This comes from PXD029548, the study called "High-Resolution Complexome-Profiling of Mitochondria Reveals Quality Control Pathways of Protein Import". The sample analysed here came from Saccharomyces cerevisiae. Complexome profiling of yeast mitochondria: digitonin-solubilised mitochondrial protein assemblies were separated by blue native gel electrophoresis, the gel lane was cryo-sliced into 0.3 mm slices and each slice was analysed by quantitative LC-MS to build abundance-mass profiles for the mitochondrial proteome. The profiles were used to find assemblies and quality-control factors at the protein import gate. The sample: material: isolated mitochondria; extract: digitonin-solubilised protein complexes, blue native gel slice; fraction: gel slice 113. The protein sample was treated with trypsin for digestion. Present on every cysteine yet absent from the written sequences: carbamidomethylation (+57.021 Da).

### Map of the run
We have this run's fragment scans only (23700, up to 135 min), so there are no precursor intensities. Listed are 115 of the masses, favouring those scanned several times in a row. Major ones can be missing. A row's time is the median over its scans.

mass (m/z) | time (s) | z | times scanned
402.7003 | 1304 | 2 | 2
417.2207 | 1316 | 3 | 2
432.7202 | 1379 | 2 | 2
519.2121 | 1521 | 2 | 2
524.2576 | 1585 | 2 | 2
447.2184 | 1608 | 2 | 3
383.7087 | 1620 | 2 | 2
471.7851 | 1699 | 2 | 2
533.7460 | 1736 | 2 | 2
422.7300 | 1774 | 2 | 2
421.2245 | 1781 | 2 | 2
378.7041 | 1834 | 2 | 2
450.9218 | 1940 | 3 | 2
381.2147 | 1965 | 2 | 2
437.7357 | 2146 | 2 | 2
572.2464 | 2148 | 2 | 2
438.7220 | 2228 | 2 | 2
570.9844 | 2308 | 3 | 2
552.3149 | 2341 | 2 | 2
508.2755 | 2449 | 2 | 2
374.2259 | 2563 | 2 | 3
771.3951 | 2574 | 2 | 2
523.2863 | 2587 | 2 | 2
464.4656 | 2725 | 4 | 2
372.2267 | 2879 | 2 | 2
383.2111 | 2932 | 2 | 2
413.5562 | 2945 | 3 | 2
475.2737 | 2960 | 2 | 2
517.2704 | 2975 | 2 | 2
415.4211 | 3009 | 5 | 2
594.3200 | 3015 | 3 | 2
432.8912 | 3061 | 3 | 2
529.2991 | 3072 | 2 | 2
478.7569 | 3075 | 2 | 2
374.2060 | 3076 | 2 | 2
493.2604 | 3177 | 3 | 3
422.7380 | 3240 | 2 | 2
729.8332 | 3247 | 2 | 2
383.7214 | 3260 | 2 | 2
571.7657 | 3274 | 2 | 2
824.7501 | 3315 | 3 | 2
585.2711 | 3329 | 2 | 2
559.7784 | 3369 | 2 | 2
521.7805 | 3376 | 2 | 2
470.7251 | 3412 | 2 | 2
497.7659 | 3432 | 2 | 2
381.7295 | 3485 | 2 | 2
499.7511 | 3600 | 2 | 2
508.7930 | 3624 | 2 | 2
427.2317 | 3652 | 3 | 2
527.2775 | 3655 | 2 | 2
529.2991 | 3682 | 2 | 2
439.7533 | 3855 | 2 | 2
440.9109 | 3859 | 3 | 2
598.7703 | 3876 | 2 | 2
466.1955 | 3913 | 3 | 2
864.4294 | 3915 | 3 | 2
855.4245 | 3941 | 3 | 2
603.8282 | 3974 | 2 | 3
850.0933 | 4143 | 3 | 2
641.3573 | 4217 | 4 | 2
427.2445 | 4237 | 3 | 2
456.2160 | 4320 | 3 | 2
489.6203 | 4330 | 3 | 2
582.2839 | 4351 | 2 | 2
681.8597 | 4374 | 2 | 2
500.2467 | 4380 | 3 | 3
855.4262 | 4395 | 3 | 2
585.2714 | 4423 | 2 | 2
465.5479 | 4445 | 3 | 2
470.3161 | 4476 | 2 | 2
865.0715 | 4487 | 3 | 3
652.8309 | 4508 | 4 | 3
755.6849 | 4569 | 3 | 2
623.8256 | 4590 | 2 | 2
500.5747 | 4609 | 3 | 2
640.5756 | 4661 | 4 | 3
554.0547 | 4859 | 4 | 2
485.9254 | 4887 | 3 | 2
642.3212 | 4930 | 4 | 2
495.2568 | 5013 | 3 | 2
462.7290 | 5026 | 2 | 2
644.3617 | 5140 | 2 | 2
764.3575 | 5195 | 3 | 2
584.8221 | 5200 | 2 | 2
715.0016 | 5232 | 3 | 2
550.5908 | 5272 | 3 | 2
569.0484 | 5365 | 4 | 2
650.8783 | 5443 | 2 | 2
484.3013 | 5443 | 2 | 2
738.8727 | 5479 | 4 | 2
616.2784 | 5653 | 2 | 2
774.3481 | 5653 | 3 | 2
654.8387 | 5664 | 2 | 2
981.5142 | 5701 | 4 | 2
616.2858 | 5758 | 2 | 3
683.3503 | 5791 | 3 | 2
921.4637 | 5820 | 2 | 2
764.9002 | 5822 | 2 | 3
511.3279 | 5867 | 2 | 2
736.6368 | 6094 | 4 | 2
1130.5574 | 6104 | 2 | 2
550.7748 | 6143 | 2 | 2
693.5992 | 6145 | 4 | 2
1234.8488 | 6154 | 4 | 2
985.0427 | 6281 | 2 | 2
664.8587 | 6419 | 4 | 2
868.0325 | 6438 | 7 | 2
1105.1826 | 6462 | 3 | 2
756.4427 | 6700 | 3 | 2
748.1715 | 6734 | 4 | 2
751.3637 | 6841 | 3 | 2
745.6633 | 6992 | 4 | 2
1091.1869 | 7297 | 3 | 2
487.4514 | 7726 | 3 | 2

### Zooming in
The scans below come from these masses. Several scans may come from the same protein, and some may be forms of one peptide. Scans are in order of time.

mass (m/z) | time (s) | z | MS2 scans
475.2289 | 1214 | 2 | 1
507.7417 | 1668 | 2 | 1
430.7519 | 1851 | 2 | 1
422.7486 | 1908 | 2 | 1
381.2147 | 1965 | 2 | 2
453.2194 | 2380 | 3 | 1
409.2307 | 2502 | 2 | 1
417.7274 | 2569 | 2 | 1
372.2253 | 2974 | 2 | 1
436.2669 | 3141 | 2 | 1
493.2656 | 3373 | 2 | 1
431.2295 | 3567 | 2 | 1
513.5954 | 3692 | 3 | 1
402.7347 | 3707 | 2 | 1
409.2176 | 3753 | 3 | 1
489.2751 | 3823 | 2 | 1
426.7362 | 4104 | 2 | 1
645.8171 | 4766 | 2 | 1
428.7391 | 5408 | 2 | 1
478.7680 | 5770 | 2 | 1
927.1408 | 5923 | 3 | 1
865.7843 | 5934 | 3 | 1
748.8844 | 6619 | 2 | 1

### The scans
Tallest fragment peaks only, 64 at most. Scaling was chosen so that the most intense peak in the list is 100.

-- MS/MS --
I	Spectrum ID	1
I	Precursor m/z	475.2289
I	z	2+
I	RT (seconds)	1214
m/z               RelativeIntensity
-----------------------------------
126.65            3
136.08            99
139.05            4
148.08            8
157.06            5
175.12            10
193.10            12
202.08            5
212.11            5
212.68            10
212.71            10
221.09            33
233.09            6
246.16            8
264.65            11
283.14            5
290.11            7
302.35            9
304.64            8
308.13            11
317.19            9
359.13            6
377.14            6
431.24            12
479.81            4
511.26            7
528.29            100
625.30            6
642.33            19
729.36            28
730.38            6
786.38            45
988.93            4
Annotated peaks:
136.08 Imm-Y
175.12 y1
193.10 a2
202.08 int(SN)
212.11 int(NP)
221.09 b2
246.16 y2
264.65 y5++
283.14 int(PNA)
290.11 b3-H2O
308.13 b3
317.19 y3
431.24 y4
511.26 y5-NH3
528.29 y5
625.30 y6-NH3
642.33 y6
729.36 y7
786.38 y8
Sequence: YGSNPNAAR
Match confidence: near certain, 99%
From: Metal resistance protein YCF1 (YCF1, P39109)

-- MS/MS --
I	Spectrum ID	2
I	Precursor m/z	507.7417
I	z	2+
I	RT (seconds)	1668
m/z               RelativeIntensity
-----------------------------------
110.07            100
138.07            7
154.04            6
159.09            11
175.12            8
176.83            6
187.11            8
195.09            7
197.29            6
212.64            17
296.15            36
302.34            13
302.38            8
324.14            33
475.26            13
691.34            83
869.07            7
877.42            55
Annotated peaks:
110.07 Imm-H
159.09 Imm-W
175.12 y1
296.15 a2
324.14 b2
475.26 y4
691.34 y6
877.42 y7
Sequence: HWSEVNSR
Match confidence: near certain, 99%
From: Metal resistance protein YCF1 (YCF1, P39109)

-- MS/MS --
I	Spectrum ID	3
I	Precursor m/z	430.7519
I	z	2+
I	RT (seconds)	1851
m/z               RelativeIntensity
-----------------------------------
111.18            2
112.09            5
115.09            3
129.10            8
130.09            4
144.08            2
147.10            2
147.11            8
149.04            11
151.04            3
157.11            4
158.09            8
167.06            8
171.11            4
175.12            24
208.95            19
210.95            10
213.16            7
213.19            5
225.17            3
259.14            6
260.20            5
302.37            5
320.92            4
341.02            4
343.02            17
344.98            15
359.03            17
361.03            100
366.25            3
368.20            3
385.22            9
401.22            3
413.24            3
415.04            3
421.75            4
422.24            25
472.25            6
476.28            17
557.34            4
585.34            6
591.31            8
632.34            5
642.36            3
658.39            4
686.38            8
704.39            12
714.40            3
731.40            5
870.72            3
Annotated peaks:
112.09 Imm-R-NH3
157.11 y1-H2O
158.09 y1-NH3
175.12 y1
259.14 y2-NH3
368.20 b3-NH3
385.22 b3
422.24 precursor-NH3++
472.25 b4
476.28 y4
557.34 a5
585.34 b5
591.31 y5
658.39 a6
686.38 b6
704.39 y6
Sequence: RLDSITR
Match confidence: near certain, 99%
From: Metal resistance protein YCF1 (YCF1, P39109)

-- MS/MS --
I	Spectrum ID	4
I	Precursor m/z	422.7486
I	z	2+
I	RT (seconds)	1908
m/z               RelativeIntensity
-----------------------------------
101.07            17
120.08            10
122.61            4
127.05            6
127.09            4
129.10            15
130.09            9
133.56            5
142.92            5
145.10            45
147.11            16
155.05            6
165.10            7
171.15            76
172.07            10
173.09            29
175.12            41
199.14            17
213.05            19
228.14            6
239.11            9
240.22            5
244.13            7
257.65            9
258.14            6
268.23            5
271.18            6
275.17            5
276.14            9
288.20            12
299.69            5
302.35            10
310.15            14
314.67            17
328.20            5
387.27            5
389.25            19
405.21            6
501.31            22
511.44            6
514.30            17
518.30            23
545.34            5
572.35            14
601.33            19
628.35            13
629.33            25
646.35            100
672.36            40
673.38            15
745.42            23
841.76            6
Annotated peaks:
101.07 Imm-Q
171.15 a2
175.12 y1
199.14 b2
228.14 int(VQ)
271.18 y2-NH3
288.20 y2
314.67 y5-H2O++
389.25 y3
518.30 y4
628.35 y5-H2O
629.33 y5-NH3
646.35 y5
745.42 y6
Sequence: VVQETIR
Match confidence: near certain, 99%
From: Metal resistance protein YCF1 (YCF1, P39109)

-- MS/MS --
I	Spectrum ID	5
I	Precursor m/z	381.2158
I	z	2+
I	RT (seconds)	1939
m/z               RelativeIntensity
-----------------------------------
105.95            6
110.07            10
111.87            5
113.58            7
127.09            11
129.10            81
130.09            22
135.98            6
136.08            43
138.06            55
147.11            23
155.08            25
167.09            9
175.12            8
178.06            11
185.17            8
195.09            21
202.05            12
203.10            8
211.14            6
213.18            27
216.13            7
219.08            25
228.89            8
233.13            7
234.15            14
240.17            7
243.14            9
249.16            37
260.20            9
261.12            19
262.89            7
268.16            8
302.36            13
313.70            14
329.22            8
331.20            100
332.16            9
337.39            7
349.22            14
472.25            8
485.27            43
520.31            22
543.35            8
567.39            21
Annotated peaks:
129.10 y1-H2O
130.09 y1-NH3
147.11 y1
155.08 b2-CH4SO
216.13 y2-H2O
219.08 b2
234.15 y2
268.16 b3-CH4SO
331.20 y3
332.16 b3
349.22 precursor-CH4SO++
543.35 y5
Sequence: AM(+15.99)LVPSK
Match confidence: near certain, 98%
From: Metal resistance protein YCF1 (YCF1, P39109)

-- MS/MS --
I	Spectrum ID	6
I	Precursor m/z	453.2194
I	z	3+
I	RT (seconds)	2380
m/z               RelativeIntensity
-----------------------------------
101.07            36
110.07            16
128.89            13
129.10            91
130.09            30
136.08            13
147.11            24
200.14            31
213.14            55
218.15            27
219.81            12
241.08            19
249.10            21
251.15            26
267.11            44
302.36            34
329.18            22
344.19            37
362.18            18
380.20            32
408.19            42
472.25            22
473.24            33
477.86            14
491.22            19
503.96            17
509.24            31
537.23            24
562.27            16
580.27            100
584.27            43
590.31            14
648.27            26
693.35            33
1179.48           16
Annotated peaks:
101.07 Imm-Q
110.07 Imm-H
129.10 y1-H2O
130.09 y1-NH3
147.11 y1
249.10 b2-H2O
251.15 int(HL)
267.11 b2
344.19 y4-CH4SO
362.18 b3-H2O
380.20 b3
408.19 y4
473.24 y5-CH4SO
491.22 b4-H2O
509.24 b4
537.23 y5
562.27 b5-H2O
580.27 b5
648.27 y6-NH3
693.35 b6
Sequence: EHLEALQEGGM(+15.99)K
Match confidence: near certain, 99%
From: Nucleus-vacuole junction protein 2 (NVJ2, Q06833)

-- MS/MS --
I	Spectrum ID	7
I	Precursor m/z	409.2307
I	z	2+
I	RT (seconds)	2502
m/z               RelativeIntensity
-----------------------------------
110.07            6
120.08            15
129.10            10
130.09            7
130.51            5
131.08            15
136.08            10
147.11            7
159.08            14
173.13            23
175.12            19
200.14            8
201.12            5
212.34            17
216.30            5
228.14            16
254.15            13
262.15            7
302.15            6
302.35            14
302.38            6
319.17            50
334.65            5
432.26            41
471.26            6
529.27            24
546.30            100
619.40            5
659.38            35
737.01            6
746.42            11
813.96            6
Annotated peaks:
131.08 a2
159.08 b2
173.13 int(SI-CO)
175.12 y1
200.14 int(IN-CO)
201.12 int(SI)
228.14 int(IN)
254.15 b3-H2O
262.15 y2
302.15 y3-NH3
319.17 y3
432.26 y4
529.27 y5-NH3
546.30 y5
659.38 y6
746.42 y7
Sequence: ASINLGSR
Match confidence: near certain, 99%
From: Nucleus-vacuole junction protein 2 (NVJ2, Q06833)

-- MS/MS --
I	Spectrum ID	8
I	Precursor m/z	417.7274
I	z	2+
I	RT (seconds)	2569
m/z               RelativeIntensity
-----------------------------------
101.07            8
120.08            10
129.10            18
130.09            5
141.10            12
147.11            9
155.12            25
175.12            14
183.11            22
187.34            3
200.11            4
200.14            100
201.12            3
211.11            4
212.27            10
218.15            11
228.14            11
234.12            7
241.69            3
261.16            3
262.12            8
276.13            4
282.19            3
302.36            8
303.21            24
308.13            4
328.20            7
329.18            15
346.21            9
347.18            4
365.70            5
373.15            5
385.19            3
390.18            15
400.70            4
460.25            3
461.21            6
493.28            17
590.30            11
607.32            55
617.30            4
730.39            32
Annotated peaks:
101.07 Imm-Q
120.08 Imm-F
129.10 y1-H2O
130.09 y1-NH3
147.11 y1
200.14 a2
201.12 y2-NH3
211.11 b2-NH3
218.15 y2
228.14 b2
234.12 int(NF-CO)
262.12 int(NF)
276.13 int(FQ)
328.20 y3-H2O
329.18 y3-NH3
346.21 y3
390.18 int(NFQ)
461.21 int(NFQA)
493.28 y4
590.30 y5-NH3
607.32 y5
617.30 b5
Sequence: NINFQAK
Match confidence: near certain, 98%
From: Metal resistance protein YCF1 (YCF1, P39109)

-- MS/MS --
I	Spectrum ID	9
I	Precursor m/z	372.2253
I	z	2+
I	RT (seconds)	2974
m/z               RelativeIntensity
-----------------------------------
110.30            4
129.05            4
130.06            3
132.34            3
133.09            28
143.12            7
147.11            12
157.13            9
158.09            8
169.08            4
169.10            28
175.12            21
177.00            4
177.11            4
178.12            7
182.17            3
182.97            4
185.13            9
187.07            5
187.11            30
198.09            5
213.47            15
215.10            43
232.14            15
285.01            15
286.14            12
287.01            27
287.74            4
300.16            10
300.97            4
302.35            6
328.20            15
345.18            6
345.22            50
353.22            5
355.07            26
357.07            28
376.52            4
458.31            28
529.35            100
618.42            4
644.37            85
Annotated peaks:
157.13 int(AL-CO)
158.09 y1-NH3
175.12 y1
185.13 int(AL)
187.07 int(DA)
187.11 a2
215.10 b2
232.14 y2
286.14 b3
300.16 int(DAL)
328.20 y3-NH3
345.22 y3
458.31 y4
529.35 y5
644.37 y6
Sequence: VDALLGR
Match confidence: near certain, 99%
From: Metal resistance protein YCF1 (YCF1, P39109)

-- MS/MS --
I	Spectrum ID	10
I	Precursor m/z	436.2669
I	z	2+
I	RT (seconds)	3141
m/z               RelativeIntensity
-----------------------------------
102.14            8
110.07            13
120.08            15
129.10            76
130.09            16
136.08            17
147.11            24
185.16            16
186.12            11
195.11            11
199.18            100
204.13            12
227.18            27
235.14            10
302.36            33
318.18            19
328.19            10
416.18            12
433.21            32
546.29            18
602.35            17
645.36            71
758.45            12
Annotated peaks:
129.10 y1-H2O
130.09 y1-NH3
147.11 y1
186.12 y2-H2O
199.18 a2
204.13 y2
227.18 b2
318.18 y3
328.19 int(VLD)
416.18 y4-NH3
433.21 y4
546.29 y5
645.36 y6
758.45 y7
Sequence: IIVLDNGK
Match confidence: near certain, 99%
From: Metal resistance protein YCF1 (YCF1, P39109)

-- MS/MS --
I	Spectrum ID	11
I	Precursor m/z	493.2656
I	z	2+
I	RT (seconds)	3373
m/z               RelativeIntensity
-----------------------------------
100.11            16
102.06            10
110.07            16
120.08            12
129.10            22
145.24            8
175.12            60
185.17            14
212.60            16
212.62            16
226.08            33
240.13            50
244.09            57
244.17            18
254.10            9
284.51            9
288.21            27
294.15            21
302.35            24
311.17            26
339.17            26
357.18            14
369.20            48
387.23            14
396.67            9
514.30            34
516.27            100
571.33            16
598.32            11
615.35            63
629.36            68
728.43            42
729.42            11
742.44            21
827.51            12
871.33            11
Annotated peaks:
102.06 a1
110.07 Imm-H
120.08 Imm-F
175.12 y1
226.08 b2-H2O
244.09 b2
339.17 b3-H2O
357.18 b3
369.20 y3
516.27 y4
629.36 y5
742.44 y6
Sequence: ENILFGHR
Match confidence: near certain, 99%
From: Metal resistance protein YCF1 (YCF1, P39109)

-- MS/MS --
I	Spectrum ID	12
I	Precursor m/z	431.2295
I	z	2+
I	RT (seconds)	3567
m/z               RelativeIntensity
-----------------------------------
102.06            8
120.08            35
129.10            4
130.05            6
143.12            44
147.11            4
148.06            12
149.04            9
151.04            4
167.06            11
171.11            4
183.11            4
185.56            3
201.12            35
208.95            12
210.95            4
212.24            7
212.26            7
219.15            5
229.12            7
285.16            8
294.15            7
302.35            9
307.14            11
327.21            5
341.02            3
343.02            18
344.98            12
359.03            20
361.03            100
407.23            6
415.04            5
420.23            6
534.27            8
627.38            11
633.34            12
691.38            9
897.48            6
Annotated peaks:
129.10 y1-H2O
147.11 y1
201.12 a2
229.12 b2
307.14 y2
420.23 y3
534.27 y4
633.34 y5
Sequence: DLVNLCK
Match confidence: near certain, 99%
From: Metal resistance protein YCF1 (YCF1, P39109)

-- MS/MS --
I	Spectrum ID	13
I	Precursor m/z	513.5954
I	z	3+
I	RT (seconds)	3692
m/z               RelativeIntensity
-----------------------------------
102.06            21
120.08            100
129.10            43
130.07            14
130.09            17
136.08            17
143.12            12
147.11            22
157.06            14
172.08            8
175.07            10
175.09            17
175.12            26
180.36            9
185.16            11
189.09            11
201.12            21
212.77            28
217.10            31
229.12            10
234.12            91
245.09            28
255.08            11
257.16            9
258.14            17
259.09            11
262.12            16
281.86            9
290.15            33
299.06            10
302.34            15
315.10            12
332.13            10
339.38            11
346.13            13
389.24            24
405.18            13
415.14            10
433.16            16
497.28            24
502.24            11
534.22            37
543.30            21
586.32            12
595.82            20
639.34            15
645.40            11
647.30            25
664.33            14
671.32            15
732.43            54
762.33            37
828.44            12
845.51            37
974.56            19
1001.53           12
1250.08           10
Annotated peaks:
102.06 Imm-E
120.08 Imm-F
129.10 y1-H2O
130.07 y2-NH3++
130.09 y1-NH3
147.11 y1
157.06 int(SS-H2O)
175.07 int(SS)
201.12 int(LS)
234.12 a2
245.09 b2-NH3
257.16 int(QK)
258.14 y2-H2O
259.09 int(EE)
262.12 b2
332.13 b3-NH3
346.13 int(SEE)
389.24 y3
433.16 int(SSEE)
543.30 y9-H2O++
595.82 y10++
639.34 y11++
645.40 y5
732.43 y6
845.51 y7
974.56 y8
Sequence: NFSSEELSQKLEK
Match confidence: near certain, 99%
From: Metal resistance protein YCF1 (YCF1, P39109)

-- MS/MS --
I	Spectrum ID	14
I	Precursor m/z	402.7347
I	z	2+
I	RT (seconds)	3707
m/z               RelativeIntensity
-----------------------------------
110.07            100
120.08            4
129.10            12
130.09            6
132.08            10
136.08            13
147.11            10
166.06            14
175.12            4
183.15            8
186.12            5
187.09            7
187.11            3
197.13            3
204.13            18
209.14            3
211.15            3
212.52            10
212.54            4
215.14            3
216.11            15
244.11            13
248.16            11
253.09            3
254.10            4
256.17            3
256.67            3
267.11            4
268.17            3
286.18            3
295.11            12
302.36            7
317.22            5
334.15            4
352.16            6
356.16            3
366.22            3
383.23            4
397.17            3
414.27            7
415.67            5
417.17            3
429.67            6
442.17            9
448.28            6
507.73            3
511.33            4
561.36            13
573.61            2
Annotated peaks:
129.10 y1-H2O
130.09 y1-NH3
147.11 y1
216.11 a2
244.11 b2
248.16 y2
448.28 y4
561.36 y5
Sequence: GWITVTK
Match confidence: very likely, 90%
From: Nucleus-vacuole junction protein 2 (NVJ2, Q06833)

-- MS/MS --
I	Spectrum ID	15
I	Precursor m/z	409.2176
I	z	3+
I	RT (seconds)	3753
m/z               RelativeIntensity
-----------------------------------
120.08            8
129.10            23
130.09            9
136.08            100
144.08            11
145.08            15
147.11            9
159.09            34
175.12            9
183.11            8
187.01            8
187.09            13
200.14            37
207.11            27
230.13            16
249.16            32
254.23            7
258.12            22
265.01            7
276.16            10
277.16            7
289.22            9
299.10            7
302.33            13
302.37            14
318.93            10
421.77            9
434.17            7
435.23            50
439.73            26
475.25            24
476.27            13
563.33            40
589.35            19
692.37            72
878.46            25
Annotated peaks:
136.08 Imm-Y
159.09 Imm-W
175.12 y1
230.13 int(AW-CO)
249.16 a2
258.12 int(AW)
277.16 b2
435.23 y3
439.73 y6++
475.25 y7++
563.33 y4
692.37 y5
878.46 y6
Sequence: LYAWEKPYR
Match confidence: near certain, 99%
From: Metal resistance protein YCF1 (YCF1, P39109)

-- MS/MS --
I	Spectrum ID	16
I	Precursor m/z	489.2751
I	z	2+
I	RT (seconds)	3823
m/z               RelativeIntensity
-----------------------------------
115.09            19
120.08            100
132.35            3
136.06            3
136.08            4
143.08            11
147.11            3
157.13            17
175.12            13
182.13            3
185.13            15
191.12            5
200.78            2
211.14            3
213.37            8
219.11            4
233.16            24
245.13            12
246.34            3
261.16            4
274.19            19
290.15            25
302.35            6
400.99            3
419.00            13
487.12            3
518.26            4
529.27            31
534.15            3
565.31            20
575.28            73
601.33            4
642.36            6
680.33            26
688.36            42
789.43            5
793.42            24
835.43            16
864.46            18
Annotated peaks:
136.08 Imm-Y
157.13 a2
175.12 y1
185.13 b2
565.31 y4
680.33 y5
793.42 y6
864.46 y7
Sequence: IAIDVQYR
Match confidence: near certain, 99%
From: Nucleus-vacuole junction protein 2 (NVJ2, Q06833)

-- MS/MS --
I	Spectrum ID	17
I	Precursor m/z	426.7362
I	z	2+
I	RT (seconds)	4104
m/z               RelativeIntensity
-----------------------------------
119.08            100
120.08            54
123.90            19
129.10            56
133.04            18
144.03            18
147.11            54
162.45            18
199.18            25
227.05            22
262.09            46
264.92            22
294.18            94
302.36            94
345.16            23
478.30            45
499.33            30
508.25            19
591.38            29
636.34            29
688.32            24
Annotated peaks:
120.08 Imm-F
129.10 y1-H2O
133.04 Imm-C(cam)
147.11 y1
262.09 b2
294.18 y2
345.16 int(CIA)
478.30 y4
591.38 y5
Sequence: TCIAIFK
Match confidence: very likely, 95%
From: Nucleus-vacuole junction protein 2 (NVJ2, Q06833)

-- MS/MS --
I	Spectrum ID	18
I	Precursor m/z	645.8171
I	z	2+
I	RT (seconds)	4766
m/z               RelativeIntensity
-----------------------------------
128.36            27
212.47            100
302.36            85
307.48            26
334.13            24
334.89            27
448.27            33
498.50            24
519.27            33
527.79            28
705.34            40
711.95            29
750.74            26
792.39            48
Annotated peaks:
519.27 y4
705.34 y5
792.39 y6
Sequence: SNPSLSWAICR
Match confidence: very likely, 90%
From: Metal resistance protein YCF1 (YCF1, P39109)

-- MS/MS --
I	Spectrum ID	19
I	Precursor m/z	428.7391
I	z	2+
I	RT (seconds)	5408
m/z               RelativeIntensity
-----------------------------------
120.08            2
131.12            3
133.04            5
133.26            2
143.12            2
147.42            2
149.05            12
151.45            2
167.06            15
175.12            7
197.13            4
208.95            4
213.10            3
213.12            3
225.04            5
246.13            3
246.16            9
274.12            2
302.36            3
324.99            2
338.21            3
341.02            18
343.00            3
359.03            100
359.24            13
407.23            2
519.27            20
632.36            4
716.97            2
Annotated peaks:
133.04 Imm-C(cam)
175.12 y1
197.13 a2
246.16 y2
338.21 b3
359.24 y3
519.27 y4
632.36 y5
Sequence: (-17.03)-QLLCLAR
Match confidence: near certain, 99%
From: Metal resistance protein YCF1 (YCF1, P39109) (or a close relative)

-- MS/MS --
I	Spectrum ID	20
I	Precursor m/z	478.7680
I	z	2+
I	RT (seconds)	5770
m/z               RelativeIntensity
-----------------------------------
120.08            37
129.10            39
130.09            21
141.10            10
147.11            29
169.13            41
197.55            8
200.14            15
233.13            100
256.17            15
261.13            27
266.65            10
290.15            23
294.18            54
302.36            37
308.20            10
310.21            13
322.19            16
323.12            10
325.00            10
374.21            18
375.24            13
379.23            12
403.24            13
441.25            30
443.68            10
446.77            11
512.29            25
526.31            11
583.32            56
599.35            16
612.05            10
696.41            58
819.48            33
Annotated peaks:
120.08 Imm-F
129.10 y1-H2O
130.09 y1-NH3
147.11 y1
233.13 a2
256.17 int(LAA)
261.13 b2
290.15 int(AAF)
294.18 y2
310.21 b3-CH4SO
374.21 b3
403.24 int(LAAF)
441.25 y3
446.77 precursor-CH4SO++
512.29 y4
583.32 y5
599.35 b6-CH4SO
696.41 y6
Sequence: M(+15.99)LLAAFFK
Match confidence: near certain, 99%
From: Metal resistance protein YCF1 (YCF1, P39109)

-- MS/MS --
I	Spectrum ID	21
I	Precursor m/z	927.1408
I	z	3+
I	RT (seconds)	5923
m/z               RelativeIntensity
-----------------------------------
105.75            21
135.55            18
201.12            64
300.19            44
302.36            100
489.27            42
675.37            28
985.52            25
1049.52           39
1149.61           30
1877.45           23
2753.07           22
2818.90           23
Annotated peaks:
201.12 b2
300.19 b3
489.27 y4
675.37 y6
Sequence: SLVLSNEASGLSSTGDIVNLM(+15.99)SVDVQK
Match confidence: toss-up, 60%
From: Metal resistance protein YCF1 (YCF1, P39109), if the peptide is right

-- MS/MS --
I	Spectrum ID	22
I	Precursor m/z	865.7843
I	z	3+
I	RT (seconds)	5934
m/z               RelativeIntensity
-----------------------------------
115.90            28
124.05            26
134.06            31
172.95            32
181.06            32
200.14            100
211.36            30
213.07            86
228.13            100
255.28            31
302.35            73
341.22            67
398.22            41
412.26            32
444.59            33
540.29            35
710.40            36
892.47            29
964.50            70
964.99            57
Annotated peaks:
200.14 a2
228.13 b2
341.22 b3
398.22 y3
412.26 b4
540.29 y5
710.40 y7
892.47 y9-H2O
964.50 y20++
Sequence: NILAAGQPTSSSSLASSLEAAVAAHNK
Match confidence: very likely, 90%
From: Glutathione transferase 3 (GTT3, P39996)

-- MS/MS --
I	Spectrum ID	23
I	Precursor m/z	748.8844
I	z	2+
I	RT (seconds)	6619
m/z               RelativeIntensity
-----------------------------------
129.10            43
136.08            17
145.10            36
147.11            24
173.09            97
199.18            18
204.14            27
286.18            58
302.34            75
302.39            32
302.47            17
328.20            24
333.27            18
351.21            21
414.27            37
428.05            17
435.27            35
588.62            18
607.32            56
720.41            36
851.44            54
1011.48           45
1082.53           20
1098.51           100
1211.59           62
Annotated peaks:
145.10 a2
173.09 b2
286.18 b3
435.27 y3
607.32 y5
720.41 y6
851.44 y7
1011.48 y8
1098.51 y9
1211.59 y10
Sequence: TALLSCMLGDLFR
Match confidence: near certain, 99%
From: Metal resistance protein YCF1 (YCF1, P39109)

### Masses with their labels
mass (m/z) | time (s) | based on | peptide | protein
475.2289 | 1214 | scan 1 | YGSNPNAAR | YCF1
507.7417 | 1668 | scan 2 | HWSEVNSR | YCF1
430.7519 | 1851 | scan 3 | RLDSITR | YCF1
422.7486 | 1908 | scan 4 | VVQETIR | YCF1
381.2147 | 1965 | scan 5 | AM(+15.99)LVPSK | YCF1
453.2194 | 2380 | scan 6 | EHLEALQEGGM(+15.99)K | NVJ2
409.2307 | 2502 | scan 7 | ASINLGSR | NVJ2
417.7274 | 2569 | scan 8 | NINFQAK | YCF1
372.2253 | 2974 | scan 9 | VDALLGR | YCF1
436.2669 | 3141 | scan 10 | IIVLDNGK | YCF1
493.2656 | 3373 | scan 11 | ENILFGHR | YCF1
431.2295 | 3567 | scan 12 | DLVNLCK | YCF1
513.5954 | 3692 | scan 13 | NFSSEELSQKLEK | YCF1
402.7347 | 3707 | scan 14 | GWITVTK | NVJ2
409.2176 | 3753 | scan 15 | LYAWEKPYR | YCF1
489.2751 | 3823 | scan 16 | IAIDVQYR | NVJ2
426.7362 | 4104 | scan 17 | TCIAIFK | NVJ2
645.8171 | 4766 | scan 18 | SNPSLSWAICR | YCF1
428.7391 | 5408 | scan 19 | (-17.03)-QLLCLAR | YCF1 (or a close relative)
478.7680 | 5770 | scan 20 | M(+15.99)LLAAFFK | YCF1
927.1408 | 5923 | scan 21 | SLVLSNEASGLSSTGDIVNLM(+15.99)SVDVQK (uncertain) | YCF1, if the peptide is right
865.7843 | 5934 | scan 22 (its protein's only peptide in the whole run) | NILAAGQPTSSSSLASSLEAAVAAHNK | GTT3 (rests on one peptide)
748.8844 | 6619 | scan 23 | TALLSCMLGDLFR | YCF1

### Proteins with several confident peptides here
- Scans 1, 2, 3, 4, 5, 8, 9, 10, 11, 12, 13, 15, 18, 19, 20 and 23: 16 peptides of Metal resistance protein YCF1 (YCF1, P39109). These scans cover residues 52-58, 249-261, 271-281, 287-294, 499-507, 648-654, 670-682, 709-716, 974-990, 1060-1066, 1119-1125, 1416-1429, 1447-1453 and 1477-1484 of its 1515 residues. 1 of the peptides could also come from a close relative. Scan 21 may belong here too.
- Scans 6, 7, 14, 16 and 17: 5 peptides of Nucleus-vacuole junction protein 2 (NVJ2, Q06833). These scans cover residues 84-90, 188-194, 382-389, 400-407 and 534-545 of its 770 residues.